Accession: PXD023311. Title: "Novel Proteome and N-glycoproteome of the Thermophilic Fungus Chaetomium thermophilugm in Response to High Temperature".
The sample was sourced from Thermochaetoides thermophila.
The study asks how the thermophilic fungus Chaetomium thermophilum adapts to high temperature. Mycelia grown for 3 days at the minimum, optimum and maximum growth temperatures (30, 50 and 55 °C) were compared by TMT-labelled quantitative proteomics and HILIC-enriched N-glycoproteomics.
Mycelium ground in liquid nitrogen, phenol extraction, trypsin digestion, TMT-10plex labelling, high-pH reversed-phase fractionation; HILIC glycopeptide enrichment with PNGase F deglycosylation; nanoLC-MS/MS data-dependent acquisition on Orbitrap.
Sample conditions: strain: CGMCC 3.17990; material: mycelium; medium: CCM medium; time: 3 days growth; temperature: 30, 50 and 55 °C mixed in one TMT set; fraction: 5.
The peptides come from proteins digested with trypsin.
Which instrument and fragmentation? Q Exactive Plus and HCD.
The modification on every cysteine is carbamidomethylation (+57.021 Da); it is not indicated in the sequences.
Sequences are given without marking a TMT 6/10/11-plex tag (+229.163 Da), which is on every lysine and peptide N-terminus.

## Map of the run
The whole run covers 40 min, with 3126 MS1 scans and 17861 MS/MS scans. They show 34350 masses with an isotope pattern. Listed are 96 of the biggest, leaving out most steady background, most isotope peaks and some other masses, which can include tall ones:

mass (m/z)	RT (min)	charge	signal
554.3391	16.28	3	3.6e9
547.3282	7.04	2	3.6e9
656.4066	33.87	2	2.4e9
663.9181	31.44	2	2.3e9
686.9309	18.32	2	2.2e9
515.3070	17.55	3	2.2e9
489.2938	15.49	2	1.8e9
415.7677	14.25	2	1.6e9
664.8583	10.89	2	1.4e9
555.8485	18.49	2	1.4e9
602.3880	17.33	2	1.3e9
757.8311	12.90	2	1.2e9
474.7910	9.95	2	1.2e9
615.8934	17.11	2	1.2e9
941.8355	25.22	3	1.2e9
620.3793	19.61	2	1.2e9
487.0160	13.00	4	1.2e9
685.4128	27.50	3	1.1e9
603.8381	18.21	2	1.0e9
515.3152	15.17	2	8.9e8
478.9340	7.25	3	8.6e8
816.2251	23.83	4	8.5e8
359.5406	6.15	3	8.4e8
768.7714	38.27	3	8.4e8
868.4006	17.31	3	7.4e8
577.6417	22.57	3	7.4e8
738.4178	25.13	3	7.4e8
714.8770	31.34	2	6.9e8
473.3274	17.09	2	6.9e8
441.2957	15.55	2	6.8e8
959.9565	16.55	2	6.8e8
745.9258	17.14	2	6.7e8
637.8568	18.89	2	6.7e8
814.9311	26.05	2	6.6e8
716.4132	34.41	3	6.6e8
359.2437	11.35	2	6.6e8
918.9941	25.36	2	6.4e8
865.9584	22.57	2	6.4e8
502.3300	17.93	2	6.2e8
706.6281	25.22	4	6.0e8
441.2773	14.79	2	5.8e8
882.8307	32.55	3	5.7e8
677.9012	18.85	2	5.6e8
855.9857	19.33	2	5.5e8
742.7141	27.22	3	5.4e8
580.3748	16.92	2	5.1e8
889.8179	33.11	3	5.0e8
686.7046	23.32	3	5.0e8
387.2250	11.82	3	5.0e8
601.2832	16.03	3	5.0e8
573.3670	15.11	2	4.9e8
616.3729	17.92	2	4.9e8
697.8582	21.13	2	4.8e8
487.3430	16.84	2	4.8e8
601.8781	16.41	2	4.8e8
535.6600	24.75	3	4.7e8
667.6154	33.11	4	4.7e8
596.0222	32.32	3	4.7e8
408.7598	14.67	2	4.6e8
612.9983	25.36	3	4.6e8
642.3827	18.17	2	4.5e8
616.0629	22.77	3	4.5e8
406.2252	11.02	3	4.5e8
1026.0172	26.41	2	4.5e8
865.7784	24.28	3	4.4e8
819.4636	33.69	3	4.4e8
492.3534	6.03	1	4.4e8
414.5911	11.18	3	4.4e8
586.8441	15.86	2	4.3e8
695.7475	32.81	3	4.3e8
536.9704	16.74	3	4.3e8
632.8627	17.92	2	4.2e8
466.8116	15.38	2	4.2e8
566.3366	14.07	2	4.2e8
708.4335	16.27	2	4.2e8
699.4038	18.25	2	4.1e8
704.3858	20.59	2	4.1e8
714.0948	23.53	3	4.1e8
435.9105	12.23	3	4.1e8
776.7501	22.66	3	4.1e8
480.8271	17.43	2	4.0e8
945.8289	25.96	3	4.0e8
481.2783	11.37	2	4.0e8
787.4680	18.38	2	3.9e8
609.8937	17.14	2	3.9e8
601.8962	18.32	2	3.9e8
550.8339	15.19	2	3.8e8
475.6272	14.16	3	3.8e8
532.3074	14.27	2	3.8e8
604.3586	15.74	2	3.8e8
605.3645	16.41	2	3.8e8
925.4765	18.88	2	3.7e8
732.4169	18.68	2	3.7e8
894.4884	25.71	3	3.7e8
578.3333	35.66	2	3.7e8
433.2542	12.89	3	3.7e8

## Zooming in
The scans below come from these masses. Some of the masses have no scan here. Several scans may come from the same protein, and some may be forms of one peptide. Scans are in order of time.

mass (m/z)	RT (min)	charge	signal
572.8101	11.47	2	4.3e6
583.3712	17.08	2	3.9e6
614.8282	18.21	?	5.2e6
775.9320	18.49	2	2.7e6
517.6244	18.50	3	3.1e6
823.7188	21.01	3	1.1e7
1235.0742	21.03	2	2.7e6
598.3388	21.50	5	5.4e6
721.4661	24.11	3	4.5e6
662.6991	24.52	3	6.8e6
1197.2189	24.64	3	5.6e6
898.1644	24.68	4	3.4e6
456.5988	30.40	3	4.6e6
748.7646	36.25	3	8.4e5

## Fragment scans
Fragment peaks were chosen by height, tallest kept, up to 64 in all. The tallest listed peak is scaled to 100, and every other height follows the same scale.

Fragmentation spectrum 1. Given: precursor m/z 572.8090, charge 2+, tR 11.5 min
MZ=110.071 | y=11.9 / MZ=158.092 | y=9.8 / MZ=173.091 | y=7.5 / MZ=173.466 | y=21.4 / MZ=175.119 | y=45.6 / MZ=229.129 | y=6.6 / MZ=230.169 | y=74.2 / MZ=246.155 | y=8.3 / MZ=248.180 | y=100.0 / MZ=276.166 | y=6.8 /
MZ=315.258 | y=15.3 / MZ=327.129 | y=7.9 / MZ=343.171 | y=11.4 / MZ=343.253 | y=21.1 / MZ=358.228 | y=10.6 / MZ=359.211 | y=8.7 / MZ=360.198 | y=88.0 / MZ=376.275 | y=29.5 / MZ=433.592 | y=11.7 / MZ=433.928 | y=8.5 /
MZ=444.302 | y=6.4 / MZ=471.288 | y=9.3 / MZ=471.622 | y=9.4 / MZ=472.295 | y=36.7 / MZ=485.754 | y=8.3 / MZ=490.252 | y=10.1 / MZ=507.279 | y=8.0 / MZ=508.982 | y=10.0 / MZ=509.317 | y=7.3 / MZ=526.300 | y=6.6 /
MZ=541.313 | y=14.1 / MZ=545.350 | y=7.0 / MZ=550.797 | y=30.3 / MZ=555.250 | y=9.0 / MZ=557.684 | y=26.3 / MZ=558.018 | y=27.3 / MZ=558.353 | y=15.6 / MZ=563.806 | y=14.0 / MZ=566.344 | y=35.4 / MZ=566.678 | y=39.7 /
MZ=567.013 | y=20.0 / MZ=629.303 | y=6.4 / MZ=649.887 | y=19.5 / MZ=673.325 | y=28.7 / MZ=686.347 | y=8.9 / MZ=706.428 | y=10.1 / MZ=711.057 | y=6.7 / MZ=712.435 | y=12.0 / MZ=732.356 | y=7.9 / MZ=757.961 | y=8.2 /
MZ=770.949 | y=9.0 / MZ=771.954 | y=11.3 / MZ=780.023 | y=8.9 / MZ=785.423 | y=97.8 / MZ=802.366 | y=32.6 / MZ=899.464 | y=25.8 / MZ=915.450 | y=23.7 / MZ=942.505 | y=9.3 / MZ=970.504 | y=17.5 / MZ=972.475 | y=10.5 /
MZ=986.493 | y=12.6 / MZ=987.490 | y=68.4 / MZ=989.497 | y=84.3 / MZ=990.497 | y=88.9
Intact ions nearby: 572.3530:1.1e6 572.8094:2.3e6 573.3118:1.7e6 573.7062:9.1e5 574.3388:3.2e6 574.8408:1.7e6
Annotated peaks: 175.119 y1 +R, 246.155 y2 +A, 360.198 y3 +N, 673.325 y6 +TPD, 802.366 y7 +E, 343.253 b1 +L, 472.295 b2 +E, 785.423 b5 +TPD, 899.464 b6 +N, 970.504 b7 +A, 158.092 y1-NH3, 229.129 y2-NH3, 343.171 y3-NH3, 555.250 y5-NH3, 315.258 a1, 444.302 a2, 545.350 a3, 942.505 a7, 563.806 precursor-H2O++, 327.129 int. PDN, 230.169 whole tag
Candidate: LETPDNAR (prob. 0.98)
From: Pre-mRNA splicing factor prp1-like protein (CTHT_0051060, G0SDA3, Chaetomium thermophilum)

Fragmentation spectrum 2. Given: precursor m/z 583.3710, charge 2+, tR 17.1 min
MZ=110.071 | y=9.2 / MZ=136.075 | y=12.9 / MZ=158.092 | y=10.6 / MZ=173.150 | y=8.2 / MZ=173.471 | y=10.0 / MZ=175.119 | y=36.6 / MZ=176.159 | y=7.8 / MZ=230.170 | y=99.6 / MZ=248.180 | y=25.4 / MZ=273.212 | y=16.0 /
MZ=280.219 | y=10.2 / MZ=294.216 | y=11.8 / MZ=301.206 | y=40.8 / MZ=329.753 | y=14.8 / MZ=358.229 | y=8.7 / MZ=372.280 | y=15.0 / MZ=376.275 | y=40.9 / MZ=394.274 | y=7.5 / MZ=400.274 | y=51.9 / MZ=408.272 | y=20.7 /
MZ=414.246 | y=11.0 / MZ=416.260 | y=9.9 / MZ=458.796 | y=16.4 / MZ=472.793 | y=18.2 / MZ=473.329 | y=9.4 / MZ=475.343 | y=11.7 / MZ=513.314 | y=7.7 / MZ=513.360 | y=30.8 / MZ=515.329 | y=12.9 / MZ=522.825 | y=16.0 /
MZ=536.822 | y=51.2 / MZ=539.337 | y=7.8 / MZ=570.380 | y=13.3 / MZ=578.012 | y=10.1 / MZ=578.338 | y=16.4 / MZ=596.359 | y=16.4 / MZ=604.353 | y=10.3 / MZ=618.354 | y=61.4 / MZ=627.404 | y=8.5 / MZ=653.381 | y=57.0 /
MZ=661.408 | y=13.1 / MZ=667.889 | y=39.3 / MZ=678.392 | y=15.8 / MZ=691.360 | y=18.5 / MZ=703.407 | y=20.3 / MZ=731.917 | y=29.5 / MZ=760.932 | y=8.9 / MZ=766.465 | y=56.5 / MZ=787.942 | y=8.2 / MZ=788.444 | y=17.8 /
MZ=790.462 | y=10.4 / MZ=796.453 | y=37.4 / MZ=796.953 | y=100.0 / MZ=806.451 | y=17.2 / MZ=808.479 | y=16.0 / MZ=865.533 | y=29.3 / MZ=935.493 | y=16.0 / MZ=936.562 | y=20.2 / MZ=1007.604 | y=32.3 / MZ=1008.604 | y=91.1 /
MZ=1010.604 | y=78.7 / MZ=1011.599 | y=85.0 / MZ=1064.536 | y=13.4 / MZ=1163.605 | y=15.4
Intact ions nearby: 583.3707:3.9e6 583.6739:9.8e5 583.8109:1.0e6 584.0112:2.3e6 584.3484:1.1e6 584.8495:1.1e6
Annotated peaks: 376.275 y1 +K, 539.337 y2 +Y, 596.359 y3 +G, 653.381 y4 +G, 766.465 y5 +I, 865.533 y6 +V, 301.206 b1 +A, 400.274 b2 +V, 513.360 b3 +I, 570.380 b4 +G, 627.404 b5 +G, 790.462 b6 +Y, 273.212 a1, 372.280 a2, 136.075 Imm-Y, 230.170 whole tag
Candidate: AVIGGYK (prob. 0.99)
From: BRO1 domain-containing protein (CTHT_0020270, G0S3A2, Chaetomium thermophilum)
Another precursor seems to contribute: KVEEQYVAGLR (3+), giving 175.119 y1, 416.260 y4, 515.329 y5, 678.392 y6, 806.451 y7, 935.493 y8, 1064.536 y9, 1163.605 y10

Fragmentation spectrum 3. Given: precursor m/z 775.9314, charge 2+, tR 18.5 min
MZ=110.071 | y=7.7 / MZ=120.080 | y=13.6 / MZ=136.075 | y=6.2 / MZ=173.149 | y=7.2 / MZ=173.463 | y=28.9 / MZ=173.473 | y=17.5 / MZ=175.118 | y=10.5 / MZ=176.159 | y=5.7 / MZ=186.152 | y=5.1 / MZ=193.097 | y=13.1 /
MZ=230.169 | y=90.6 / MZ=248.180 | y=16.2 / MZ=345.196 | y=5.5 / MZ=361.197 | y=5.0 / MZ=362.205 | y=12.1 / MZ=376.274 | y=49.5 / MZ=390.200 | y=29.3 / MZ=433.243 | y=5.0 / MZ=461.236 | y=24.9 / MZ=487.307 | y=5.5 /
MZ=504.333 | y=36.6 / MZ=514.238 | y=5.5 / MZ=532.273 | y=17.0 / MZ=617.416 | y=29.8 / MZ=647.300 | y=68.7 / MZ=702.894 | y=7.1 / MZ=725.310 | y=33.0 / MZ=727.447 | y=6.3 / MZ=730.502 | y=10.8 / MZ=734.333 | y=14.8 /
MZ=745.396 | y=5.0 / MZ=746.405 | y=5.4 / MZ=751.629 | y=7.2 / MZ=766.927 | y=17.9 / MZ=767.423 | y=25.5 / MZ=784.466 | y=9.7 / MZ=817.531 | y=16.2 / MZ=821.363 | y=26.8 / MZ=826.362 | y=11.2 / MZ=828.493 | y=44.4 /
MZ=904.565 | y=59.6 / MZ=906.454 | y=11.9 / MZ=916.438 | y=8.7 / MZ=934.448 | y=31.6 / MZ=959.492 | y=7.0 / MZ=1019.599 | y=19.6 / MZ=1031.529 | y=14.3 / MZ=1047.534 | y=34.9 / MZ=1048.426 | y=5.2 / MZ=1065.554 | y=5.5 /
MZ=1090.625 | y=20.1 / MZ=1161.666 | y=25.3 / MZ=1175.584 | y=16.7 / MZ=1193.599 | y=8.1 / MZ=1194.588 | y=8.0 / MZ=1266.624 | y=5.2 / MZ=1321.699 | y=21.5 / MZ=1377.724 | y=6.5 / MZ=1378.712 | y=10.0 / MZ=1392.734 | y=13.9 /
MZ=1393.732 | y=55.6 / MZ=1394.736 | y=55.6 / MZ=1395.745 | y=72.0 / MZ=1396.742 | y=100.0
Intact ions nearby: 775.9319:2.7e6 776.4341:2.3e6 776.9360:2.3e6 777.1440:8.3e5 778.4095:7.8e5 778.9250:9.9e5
Annotated peaks: 376.274 y1 +K, 504.333 y2 +Q, 617.416 y3 +L, 730.502 y4 +L, 817.531 y5 +S, 904.565 y6 +S, 1019.599 y7 +D, 1090.625 y8 +A, 1161.666 y9 +A, 390.200 b1 +C, 461.236 b2 +A, 532.273 b3 +A, 647.300 b4 +D, 734.333 b5 +S, 821.363 b6 +S, 934.448 b7 +L, 1047.534 b8 +L, 1175.584 b9 +Q, 487.307 y2-NH3, 916.438 b7-H2O, 362.205 a1, 433.243 a2, 906.454 a7, 766.927 precursor-H2O++, 767.423 precursor-NH3++, 230.169 whole tag
Candidate: CAADSSLLQK (prob. 0.99)
From: Pyrimidine-specific carbamoyl phosphate synthase-aspartate carbamoyl transferase (CTHT_0032600, G0S583, Chaetomium thermophilum)
Another precursor seems to contribute: GCYDTPGLTIAR (2+), giving 175.118 y1, 725.310 b4, 727.447 y7, 826.362 b5, 828.493 y8

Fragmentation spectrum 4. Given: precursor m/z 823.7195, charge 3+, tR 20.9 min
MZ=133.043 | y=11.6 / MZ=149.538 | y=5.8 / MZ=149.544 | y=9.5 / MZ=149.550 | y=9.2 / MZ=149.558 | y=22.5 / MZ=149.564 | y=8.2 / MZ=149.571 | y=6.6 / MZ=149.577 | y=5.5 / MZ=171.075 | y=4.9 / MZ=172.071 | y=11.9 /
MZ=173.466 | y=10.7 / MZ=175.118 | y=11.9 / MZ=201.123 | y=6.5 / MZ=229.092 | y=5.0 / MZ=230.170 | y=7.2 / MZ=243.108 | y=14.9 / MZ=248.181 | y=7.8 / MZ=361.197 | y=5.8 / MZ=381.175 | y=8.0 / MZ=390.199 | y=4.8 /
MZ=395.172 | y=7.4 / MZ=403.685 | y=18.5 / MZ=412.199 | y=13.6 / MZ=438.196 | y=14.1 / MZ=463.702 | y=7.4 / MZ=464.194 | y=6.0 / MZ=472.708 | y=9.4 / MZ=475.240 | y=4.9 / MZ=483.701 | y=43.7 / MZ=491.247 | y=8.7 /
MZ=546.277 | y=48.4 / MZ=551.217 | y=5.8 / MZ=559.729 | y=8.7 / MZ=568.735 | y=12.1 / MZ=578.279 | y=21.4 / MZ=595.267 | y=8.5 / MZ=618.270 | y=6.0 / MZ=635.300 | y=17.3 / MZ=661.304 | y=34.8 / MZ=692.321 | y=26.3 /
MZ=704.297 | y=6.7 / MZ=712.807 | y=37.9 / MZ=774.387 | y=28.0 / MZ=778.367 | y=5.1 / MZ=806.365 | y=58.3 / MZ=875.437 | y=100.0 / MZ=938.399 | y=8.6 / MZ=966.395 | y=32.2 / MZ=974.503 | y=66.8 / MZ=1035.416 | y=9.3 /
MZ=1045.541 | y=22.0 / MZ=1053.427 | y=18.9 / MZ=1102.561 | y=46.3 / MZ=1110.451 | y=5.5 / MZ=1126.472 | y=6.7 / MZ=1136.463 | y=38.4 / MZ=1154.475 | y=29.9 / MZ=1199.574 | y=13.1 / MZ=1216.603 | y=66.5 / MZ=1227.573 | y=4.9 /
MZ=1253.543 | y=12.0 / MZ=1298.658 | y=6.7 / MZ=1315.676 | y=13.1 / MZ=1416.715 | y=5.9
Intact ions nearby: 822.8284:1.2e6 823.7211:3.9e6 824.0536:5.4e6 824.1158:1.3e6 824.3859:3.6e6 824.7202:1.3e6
Annotated peaks: 175.118 y1 +R, 361.197 y2 +W, 475.240 y3 +N, 546.277 y4 +A, 661.304 y5 +D, 774.387 y6 +I, 875.437 y7 +T, 974.503 y8 +V, 1045.541 y9 +A, 1102.561 y10 +G, 1216.603 y11 +N, 1315.676 y12 +V, 1416.715 y13 +T, 390.199 b1 +C, 491.247 b2 +T, 578.279 b3 +S, 635.300 b4 +G, 692.321 b5 +G, 806.365 b6 +N, 966.395 b7 +C, 1053.427 b8 +S, 1154.475 b9 +T, 1253.543 b10 +V, 1199.574 y11-NH3, 1035.416 b8-H2O, 1136.463 b9-H2O, 778.367 a6, 938.399 a7, 1126.472 a9, 172.071 int. GN, 201.123 int. TV, 229.092 int. GGN, 243.108 int. NGA, 133.043 Imm-C(cam), 230.170 whole tag
Candidate: CTSGGNCSTVNGAVTIDANWR (prob. 0.99)
From: Glucanase (CTHT_0031000, G0S477, Chaetomium thermophilum)

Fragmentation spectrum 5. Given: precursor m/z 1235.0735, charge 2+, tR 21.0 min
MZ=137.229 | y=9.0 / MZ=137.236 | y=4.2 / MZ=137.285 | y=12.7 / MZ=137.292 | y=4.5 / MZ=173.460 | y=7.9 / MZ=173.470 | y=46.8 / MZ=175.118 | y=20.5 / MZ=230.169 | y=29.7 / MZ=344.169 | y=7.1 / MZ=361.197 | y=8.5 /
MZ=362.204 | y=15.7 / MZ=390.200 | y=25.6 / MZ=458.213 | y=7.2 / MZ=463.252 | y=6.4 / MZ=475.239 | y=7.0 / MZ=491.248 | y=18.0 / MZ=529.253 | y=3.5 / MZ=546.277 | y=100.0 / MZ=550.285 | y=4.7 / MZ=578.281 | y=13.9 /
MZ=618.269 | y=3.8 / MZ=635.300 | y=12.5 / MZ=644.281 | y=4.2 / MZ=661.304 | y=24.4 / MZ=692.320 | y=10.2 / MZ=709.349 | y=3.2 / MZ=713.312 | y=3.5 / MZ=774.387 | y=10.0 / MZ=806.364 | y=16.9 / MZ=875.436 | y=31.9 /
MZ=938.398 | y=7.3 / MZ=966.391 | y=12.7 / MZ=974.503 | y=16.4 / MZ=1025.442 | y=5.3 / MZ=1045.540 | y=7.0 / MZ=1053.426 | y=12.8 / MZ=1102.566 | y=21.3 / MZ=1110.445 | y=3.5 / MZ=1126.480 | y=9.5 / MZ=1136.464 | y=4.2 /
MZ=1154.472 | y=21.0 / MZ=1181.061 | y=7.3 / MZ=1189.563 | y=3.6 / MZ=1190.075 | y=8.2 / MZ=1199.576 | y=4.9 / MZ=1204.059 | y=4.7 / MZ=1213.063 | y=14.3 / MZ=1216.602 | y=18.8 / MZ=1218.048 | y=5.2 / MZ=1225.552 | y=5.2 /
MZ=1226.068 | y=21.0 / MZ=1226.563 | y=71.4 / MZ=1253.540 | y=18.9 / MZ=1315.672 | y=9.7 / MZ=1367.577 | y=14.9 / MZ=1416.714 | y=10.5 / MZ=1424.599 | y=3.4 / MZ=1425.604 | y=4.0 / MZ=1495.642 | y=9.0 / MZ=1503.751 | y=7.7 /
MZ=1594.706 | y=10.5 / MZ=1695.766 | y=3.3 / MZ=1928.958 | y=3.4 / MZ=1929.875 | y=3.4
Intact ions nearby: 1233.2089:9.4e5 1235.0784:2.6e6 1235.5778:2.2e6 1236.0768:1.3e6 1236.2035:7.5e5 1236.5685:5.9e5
The same neutral mass as scan 4, in a different charge state and at about the same time. Shared peaks include scan 4's y6, y7, y8, y9, y10, y11, y12 and y13.
Annotated peaks: 175.118 y1 +R, 361.197 y2 +W, 475.239 y3 +N, 546.277 y4 +A, 661.304 y5 +D, 774.387 y6 +I, 875.436 y7 +T, 974.503 y8 +V, 1045.540 y9 +A, 1102.566 y10 +G, 1216.602 y11 +N, 1315.672 y12 +V, 1416.714 y13 +T, 1503.751 y14 +S, 390.200 b1 +C, 491.248 b2 +T, 578.281 b3 +S, 635.300 b4 +G, 692.320 b5 +G, 806.364 b6 +N, 966.391 b7 +C, 1053.426 b8 +S, 1154.472 b9 +T, 1253.540 b10 +V, 1367.577 b11 +N, 1424.599 b12 +G, 1495.642 b13 +A, 1594.706 b14 +V, 1695.766 b15 +T, 344.169 y2-NH3, 458.213 y3-NH3, 529.253 y4-NH3, 644.281 y5-NH3, 1199.576 y11-NH3, 1136.464 b9-H2O, 362.204 a1, 463.252 a2, 550.285 a3, 938.398 a7, 1126.480 a9, 1225.552 a10, 1226.068 precursor-H2O++, 1226.563 precursor-NH3++, 230.169 whole tag, 1425.604 b12 13C
Candidate: CTSGGNCSTVNGAVTIDANWR (prob. 0.99)
From: Glucanase (CTHT_0031000, G0S477, Chaetomium thermophilum)

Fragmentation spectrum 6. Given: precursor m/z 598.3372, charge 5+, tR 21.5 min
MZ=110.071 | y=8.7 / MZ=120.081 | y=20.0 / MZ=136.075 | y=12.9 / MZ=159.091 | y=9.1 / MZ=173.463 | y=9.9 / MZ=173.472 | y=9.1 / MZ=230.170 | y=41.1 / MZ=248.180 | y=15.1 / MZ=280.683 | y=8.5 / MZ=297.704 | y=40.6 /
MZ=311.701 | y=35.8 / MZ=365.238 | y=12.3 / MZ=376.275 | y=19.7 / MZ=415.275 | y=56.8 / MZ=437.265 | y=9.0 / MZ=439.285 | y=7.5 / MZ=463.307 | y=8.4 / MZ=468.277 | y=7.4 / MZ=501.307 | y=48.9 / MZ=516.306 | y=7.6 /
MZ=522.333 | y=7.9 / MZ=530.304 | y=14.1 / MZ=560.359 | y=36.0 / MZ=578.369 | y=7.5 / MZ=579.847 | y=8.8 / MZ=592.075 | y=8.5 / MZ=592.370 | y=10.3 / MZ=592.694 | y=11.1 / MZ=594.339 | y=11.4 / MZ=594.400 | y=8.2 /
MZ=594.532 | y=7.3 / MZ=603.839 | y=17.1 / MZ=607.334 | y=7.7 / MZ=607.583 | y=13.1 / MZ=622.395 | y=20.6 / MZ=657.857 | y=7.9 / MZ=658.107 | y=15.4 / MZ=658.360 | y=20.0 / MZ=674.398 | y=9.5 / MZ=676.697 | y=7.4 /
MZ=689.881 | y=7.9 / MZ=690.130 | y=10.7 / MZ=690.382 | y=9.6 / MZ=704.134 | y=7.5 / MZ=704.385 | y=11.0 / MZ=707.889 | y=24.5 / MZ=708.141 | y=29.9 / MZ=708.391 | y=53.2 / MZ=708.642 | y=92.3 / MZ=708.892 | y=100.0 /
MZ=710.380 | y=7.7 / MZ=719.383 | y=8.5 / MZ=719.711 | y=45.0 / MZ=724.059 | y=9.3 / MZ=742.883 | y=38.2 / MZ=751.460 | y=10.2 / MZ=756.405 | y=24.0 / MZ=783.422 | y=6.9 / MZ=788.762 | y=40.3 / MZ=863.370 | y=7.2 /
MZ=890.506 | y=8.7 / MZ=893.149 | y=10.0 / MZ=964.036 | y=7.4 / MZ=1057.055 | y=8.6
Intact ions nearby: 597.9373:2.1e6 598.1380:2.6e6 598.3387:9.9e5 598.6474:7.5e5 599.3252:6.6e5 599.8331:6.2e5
Annotated peaks: no assignments
Candidate: unidentified

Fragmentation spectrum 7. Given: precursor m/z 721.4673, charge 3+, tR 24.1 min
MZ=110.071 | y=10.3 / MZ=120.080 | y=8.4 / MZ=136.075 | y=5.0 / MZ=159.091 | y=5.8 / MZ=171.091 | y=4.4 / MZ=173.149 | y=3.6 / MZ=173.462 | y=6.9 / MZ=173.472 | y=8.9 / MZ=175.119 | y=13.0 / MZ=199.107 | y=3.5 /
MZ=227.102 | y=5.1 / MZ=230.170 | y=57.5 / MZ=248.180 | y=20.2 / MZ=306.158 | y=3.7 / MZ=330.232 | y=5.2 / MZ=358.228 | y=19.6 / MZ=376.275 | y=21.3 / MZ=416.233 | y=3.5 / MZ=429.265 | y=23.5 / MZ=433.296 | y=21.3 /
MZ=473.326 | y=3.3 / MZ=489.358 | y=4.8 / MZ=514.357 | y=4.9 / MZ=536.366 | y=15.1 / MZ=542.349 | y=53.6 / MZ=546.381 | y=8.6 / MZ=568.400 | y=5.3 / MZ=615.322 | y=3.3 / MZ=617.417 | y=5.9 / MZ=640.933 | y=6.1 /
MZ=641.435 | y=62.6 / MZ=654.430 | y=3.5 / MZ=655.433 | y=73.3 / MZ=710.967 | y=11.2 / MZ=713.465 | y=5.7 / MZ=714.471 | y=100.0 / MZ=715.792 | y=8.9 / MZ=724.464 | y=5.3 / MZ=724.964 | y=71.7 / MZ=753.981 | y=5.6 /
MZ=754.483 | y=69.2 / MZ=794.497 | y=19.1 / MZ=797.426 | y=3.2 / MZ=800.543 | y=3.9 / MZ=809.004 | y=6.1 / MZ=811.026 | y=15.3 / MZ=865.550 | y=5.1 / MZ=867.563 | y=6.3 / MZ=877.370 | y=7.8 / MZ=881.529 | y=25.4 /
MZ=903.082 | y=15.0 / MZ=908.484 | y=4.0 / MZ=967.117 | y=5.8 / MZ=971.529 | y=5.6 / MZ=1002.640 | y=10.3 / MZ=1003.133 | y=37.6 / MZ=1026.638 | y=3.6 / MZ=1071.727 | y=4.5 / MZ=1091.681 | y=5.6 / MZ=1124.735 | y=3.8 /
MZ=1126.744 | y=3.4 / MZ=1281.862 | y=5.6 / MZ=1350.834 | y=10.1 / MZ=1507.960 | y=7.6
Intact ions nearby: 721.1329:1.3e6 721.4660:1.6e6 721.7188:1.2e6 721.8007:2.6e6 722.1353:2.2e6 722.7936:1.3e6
Annotated peaks: 376.275 y1 +K, 433.296 y2 +G, 546.381 y3 +I, 617.417 y4 +A, 714.471 y5 +P, 1071.727 y6 +K, 536.366 y6++, 1281.862 y8 +PL, 641.435 y8++, 1507.960 y10 +PE, 754.483 y10++, 811.026 y11++ +I, 867.563 y12++ +I, 903.082 y13++ +A, 358.228 b1 +Q, 429.265 b2 +A, 542.349 b3 +I, 655.433 b4 +I, 881.529 b6 +PE, 724.964 b9++ +PLK, 809.004 b11++ +PA, 865.550 b12++ +I, 330.232 a1, 514.357 a3, 715.792 precursor-NH3+++, 199.107 int. PE-CO, 227.102 int. PE, 568.400 int. PLK, 794.497 int. PEPLK, 230.170 whole tag
Candidate: QAIIPEPLKPAIGK (prob. 0.99)
From: BRO1 domain-containing protein (CTHT_0020270, G0S3A2, Chaetomium thermophilum)

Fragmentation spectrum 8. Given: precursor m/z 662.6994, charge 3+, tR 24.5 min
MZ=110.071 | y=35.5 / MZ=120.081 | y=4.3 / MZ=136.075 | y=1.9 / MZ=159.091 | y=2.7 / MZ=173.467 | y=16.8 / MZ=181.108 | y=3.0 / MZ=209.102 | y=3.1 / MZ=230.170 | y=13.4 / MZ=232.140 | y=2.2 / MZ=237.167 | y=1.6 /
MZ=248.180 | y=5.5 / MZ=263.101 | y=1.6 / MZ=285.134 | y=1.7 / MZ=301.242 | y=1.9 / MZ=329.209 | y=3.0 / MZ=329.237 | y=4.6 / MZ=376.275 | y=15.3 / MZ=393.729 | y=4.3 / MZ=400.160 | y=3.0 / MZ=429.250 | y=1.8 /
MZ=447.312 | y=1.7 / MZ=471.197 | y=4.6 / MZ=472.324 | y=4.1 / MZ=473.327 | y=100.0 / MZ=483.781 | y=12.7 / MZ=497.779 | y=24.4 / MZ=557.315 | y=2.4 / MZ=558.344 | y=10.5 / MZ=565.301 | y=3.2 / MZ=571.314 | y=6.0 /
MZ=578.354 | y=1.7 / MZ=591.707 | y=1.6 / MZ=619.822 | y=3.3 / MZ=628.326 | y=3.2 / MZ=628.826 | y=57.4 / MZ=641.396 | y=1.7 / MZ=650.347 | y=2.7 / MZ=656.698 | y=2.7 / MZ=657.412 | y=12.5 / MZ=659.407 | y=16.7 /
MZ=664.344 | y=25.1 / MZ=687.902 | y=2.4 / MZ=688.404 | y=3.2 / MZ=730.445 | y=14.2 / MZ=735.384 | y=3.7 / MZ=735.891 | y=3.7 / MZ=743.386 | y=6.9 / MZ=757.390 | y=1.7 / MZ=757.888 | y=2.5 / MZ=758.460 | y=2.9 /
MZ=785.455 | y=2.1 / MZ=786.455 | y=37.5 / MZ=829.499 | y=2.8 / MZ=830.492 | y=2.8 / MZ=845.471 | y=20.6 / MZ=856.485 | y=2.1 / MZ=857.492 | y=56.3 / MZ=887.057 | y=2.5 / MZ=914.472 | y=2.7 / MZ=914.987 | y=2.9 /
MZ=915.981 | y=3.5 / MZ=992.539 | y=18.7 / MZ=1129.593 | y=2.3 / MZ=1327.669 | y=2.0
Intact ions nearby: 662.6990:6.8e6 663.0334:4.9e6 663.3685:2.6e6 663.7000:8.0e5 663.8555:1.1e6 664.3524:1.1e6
Annotated peaks: 376.275 y1 +K, 473.327 y2 +P, 237.167 y2++, 659.407 y3 +W, 730.445 y4 +A, 845.471 y5 +D, 992.539 y6 +F, 1129.593 y7 +H, 565.301 y7++, 329.237 b1 +V, 558.344 b3 +TQ, 657.412 b4 +V, 786.455 b5 +E, 857.492 b6 +A, 497.779 b7++ +H, 571.314 b8++ +F, 628.826 b9++ +D, 664.344 b10++ +A, 757.390 b11++ +W, 641.396 y3-H2O, 619.822 b9-H2O++, 301.242 a1, 758.460 a5, 829.499 a6, 656.698 precursor-H2O+++, 181.108 int. AH-CO, 209.102 int. AH, 263.101 int. FD, 285.134 int. HF, 400.160 int. HFD, 471.197 int. AHFD, 110.071 Imm-H, 120.081 Imm-F, 159.091 Imm-W, 230.170 whole tag, 757.888 b11++ 13C
Candidate: VTQVEAHFDAWPK (prob. 0.99)
From: Pyrimidine-specific carbamoyl phosphate synthase-aspartate carbamoyl transferase (CTHT_0032600, G0S583, Chaetomium thermophilum)

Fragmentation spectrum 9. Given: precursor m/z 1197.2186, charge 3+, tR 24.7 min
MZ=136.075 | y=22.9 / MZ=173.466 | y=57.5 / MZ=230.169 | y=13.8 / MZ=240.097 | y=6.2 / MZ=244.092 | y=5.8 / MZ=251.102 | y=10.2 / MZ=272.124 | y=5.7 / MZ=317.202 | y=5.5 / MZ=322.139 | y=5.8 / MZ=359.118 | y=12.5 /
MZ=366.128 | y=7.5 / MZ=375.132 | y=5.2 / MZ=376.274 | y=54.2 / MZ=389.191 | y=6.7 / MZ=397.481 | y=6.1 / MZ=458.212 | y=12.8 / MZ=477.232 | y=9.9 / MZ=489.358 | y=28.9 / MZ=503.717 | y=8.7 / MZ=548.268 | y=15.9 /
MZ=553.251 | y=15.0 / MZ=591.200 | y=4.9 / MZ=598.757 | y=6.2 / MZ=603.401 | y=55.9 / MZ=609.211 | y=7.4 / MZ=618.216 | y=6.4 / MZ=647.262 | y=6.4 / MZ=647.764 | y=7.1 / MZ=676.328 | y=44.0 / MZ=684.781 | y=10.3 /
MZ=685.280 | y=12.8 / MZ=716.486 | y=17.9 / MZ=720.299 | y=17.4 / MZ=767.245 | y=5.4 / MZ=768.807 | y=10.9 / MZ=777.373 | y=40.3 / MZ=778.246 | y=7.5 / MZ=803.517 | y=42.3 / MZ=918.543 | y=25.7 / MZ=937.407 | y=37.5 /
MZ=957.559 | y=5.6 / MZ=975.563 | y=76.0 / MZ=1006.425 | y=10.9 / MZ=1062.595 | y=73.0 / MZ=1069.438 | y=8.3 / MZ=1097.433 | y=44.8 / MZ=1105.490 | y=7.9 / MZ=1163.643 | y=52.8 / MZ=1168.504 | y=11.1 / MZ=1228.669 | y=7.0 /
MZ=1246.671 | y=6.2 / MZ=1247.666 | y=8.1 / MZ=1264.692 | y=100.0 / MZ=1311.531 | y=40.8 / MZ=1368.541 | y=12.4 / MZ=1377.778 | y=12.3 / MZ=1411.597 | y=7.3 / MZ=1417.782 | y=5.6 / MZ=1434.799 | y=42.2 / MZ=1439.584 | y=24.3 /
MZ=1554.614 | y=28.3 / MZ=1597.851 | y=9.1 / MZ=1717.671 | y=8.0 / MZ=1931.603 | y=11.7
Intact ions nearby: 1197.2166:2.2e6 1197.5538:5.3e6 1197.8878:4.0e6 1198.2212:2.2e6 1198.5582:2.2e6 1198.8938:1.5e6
Annotated peaks: 376.274 y1 +K, 489.358 y2 +L, 603.401 y3 +N, 716.486 y4 +L, 803.517 y5 +S, 918.543 y6 +D, 975.563 y7 +G, 1062.595 y8 +S, 1163.643 y9 +T, 1264.692 y10 +T, 1377.778 y11 +I, 1434.799 y12 +G, 1597.851 y13 +Y, 317.202 b1 +S, 477.232 b2 +C, 548.268 b3 +A, 676.328 b4 +Q, 777.373 b5 +T, 937.407 b6 +C, 1097.433 b7 +C, 1311.531 b9 +VD, 1368.541 b10 +G, 1439.584 b11 +A, 1554.614 b12 +D, 1717.671 b13 +Y, 957.559 y7-H2O, 1246.671 y10-H2O, 1247.666 y10-NH3, 1417.782 y12-NH3, 1069.438 a7, 1411.597 a11, 244.092 int. DGA, 251.102 int. YS, 272.124 int. VDG, 322.139 int. TYG, 359.118 int. DGAD, 366.128 int. DYS, 375.132 int. CVD, 136.075 Imm-Y, 230.169 whole tag
Candidate: SCAQTCCVDGADYSSTYGITTSGDSLNLK (prob. 0.99)
From: Glucanase (CTHT_0031000, G0S477, Chaetomium thermophilum)

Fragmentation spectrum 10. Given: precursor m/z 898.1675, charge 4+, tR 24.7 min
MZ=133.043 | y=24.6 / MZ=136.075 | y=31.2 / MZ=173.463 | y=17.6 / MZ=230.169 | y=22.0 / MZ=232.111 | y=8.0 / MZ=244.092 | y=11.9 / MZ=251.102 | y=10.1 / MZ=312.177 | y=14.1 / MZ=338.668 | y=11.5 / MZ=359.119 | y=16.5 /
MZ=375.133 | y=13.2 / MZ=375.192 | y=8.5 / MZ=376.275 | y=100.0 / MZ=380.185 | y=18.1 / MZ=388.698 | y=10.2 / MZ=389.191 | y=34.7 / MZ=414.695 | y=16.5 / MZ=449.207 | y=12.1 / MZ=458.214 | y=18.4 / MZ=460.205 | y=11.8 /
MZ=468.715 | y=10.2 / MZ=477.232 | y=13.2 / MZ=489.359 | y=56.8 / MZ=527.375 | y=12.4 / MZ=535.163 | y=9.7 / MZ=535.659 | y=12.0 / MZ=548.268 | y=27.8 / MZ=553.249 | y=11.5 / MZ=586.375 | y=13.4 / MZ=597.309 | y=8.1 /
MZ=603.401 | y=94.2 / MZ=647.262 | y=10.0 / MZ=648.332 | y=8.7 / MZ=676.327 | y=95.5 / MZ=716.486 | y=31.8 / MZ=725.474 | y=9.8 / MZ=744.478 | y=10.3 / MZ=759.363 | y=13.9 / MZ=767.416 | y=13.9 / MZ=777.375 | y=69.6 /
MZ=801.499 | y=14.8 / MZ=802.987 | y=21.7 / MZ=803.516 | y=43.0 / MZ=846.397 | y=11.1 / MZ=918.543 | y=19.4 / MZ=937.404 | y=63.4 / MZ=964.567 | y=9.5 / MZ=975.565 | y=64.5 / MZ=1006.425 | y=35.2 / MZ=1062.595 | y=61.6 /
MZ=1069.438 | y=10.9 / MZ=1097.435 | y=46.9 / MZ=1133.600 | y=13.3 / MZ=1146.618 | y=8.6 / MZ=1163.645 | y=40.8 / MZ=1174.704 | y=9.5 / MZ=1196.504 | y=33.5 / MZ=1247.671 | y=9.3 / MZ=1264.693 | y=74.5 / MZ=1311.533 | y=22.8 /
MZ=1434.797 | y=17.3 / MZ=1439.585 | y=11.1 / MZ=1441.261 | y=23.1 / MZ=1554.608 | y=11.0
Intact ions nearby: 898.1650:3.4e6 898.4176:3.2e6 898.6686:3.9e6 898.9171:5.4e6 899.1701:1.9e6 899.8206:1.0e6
Same neutral mass as scan 9, at another charge and at about the same time. Recurring here: that scan's y4, y5, y6, y7, y8, y9, y10 and y12.
Annotated peaks: 376.275 y1 +K, 489.359 y2 +L, 603.401 y3 +N, 716.486 y4 +L, 803.516 y5 +S, 918.543 y6 +D, 975.565 y7 +G, 1062.595 y8 +S, 1163.645 y9 +T, 1264.693 y10 +T, 1434.797 y12 +GI, 477.232 b2 +SC, 548.268 b3 +A, 676.327 b4 +Q, 777.375 b5 +T, 937.404 b6 +C, 1097.435 b7 +C, 1196.504 b8 +V, 1311.533 b9 +D, 1439.585 b11 +GA, 1554.608 b12 +D, 586.375 y3-NH3, 1146.618 y9-NH3, 1247.671 y10-NH3, 759.363 b5-H2O, 648.332 a4, 1069.438 a7, 244.092 int. DGA, 251.102 int. YS, 359.119 int. DGAD, 375.133 int. CVD, 535.163 int. CCVD, 133.043 Imm-C(cam), 136.075 Imm-Y, 230.169 whole tag
Candidate: SCAQTCCVDGADYSSTYGITTSGDSLNLK (prob. 0.99)
From: Glucanase (CTHT_0031000, G0S477, Chaetomium thermophilum)

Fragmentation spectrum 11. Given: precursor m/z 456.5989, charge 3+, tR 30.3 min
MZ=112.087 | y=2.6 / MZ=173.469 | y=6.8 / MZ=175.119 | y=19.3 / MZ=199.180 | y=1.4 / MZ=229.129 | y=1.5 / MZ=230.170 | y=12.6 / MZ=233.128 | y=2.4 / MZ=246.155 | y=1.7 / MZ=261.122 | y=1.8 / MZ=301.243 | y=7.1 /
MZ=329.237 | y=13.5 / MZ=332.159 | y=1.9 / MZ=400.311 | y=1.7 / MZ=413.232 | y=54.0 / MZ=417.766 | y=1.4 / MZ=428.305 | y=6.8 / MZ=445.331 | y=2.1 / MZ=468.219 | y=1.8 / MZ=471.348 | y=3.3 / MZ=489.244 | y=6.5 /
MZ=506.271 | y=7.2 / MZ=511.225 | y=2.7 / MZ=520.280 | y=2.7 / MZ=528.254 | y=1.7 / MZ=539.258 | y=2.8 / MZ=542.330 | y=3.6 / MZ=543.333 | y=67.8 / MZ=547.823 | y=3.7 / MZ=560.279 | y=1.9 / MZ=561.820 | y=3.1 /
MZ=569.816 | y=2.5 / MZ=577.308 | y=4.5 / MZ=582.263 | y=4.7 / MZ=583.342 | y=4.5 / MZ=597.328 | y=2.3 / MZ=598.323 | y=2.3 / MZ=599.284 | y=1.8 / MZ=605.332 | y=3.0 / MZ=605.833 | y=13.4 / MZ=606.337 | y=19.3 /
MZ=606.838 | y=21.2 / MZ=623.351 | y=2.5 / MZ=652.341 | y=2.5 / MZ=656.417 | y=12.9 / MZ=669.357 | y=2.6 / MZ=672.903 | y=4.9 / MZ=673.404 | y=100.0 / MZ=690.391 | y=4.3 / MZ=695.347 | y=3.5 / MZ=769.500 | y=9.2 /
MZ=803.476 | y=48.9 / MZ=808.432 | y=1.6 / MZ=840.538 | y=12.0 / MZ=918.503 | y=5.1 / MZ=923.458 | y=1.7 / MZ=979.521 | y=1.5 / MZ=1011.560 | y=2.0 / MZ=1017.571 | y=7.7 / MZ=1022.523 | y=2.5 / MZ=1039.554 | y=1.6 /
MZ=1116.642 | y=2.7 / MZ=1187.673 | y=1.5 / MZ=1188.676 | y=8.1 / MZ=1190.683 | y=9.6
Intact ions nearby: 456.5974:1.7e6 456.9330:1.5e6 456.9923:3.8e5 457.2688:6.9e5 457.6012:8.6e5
Annotated peaks: 175.119 y1 +R, 413.232 y7++, 1039.554 y9 +VD, 520.280 y9++, 329.237 b1 +V, 428.305 b2 +V, 543.333 b3 +D, 656.417 b4 +L, 695.347 y6-NH3, 808.432 y7-NH3, 923.458 y8-NH3, 1022.523 y9-NH3, 301.243 a1, 400.311 a2, 112.087 Imm-R-NH3, 230.170 whole tag
Candidate: VVDLEAHSIR (prob. 0.45); or VVLDEAHSIR (prob. 0.15); or something else (prob. 0.40)
The order of two neighbouring residues is in doubt.

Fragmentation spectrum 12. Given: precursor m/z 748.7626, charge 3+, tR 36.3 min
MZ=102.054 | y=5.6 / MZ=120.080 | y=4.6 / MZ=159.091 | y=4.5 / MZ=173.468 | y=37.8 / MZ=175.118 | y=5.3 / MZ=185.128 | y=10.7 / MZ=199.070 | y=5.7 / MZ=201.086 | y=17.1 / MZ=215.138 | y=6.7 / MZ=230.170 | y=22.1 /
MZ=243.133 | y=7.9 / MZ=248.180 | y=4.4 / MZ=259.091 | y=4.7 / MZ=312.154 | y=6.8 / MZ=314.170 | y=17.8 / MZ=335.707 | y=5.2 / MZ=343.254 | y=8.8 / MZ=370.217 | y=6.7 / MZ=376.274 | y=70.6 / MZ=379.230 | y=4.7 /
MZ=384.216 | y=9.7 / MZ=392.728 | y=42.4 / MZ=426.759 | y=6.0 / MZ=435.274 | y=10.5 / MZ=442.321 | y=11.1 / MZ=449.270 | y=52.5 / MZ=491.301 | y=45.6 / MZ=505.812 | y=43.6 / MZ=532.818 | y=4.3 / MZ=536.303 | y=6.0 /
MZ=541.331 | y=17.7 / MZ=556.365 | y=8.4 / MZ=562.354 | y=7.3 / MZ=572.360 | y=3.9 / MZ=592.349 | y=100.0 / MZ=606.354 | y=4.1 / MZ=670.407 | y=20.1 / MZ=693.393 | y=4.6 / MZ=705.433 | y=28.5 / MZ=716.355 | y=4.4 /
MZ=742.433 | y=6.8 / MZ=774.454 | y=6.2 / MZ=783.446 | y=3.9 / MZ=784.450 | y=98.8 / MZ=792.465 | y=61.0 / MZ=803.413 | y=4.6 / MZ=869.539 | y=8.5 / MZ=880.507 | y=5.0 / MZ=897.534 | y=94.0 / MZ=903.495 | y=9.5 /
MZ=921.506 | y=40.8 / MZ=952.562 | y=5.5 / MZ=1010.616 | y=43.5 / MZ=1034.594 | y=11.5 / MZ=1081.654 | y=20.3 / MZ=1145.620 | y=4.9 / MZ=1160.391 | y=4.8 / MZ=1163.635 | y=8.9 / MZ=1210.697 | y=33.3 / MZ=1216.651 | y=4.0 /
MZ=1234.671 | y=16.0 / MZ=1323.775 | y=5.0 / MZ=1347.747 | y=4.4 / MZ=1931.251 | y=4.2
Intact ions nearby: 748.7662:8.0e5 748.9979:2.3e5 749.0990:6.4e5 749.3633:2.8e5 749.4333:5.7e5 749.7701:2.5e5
Annotated peaks: 376.274 y1 +K, 491.301 y2 +D, 592.349 y3 +T, 705.433 y4 +L, 792.465 y5 +S, 921.506 y6 +E, 1034.594 y7 +L, 1163.635 y8 +E, 1234.671 y9 +A, 1347.747 y10 +I, 343.254 b1 +L, 442.321 b2 +V, 556.365 b3 +N, 670.407 b4 +N, 784.450 b5 +N, 897.534 b6 +I, 1010.616 b7 +I, 1081.654 b8 +A, 1210.697 b9 +E, 1323.775 b10 +L, 774.454 y5-H2O, 903.495 y6-H2O, 1145.620 y8-H2O, 1216.651 y9-H2O, 880.507 b6-NH3, 869.539 a6, 185.128 int. IA, 201.086 int. AE, 215.138 int. LT, 243.133 int. EL, 314.170 int. IAE, 102.054 Imm-E, 230.170 whole tag
Candidate: LVNNNIIAELESLTDK (prob. 0.99)
From: BRO1 domain-containing protein (CTHT_0020270, G0S3A2, Chaetomium thermophilum)

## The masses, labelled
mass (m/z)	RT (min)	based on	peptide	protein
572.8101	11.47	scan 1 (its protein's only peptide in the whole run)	LETPDNAR	Pre-mRNA splicing factor prp1-like protein (G0SDA3) (rests on one peptide)
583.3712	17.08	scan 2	AVIGGYK	BRO1 domain-containing protein (G0S3A2)
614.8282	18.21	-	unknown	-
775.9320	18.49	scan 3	CAADSSLLQK	Pyrimidine-specific carbamoyl phosphate synthase-aspartate carbamoyl transferase (G0S583)
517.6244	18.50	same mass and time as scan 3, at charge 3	CAADSSLLQK	Pyrimidine-specific carbamoyl phosphate synthase-aspartate carbamoyl transferase (G0S583)
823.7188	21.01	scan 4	CTSGGNCSTVNGAVTIDANWR	Glucanase (G0S477)
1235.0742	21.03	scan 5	CTSGGNCSTVNGAVTIDANWR	Glucanase (G0S477)
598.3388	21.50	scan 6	unknown	-
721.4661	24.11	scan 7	QAIIPEPLKPAIGK	BRO1 domain-containing protein (G0S3A2)
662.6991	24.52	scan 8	VTQVEAHFDAWPK	Pyrimidine-specific carbamoyl phosphate synthase-aspartate carbamoyl transferase (G0S583)
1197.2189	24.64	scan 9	SCAQTCCVDGADYSSTYGITTSGDSLNLK	Glucanase (G0S477)
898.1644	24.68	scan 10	SCAQTCCVDGADYSSTYGITTSGDSLNLK	Glucanase (G0S477)
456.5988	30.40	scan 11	VVDLEAHSIR (only a guess)	-
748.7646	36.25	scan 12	LVNNNIIAELESLTDK	BRO1 domain-containing protein (G0S3A2)

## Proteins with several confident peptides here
- Scans 2, 7 and 12: 3 peptides of BRO1 domain-containing protein (CTHT_0020270, G0S3A2, Chaetomium thermophilum). These scans cover residues 195-201, 385-400 and 555-568 of its 889 residues.
- Scans 3 and 8: 2 peptides of Pyrimidine-specific carbamoyl phosphate synthase-aspartate carbamoyl transferase (CTHT_0032600, G0S583, Chaetomium thermophilum). These scans cover residues 425-434 and 1630-1642 of its 2253 residues.
- Scans 4, 5, 9 and 10: 2 peptides of Glucanase (CTHT_0031000, G0S477, Chaetomium thermophilum). These scans cover residues 37-57 and 84-112 of its 530 residues.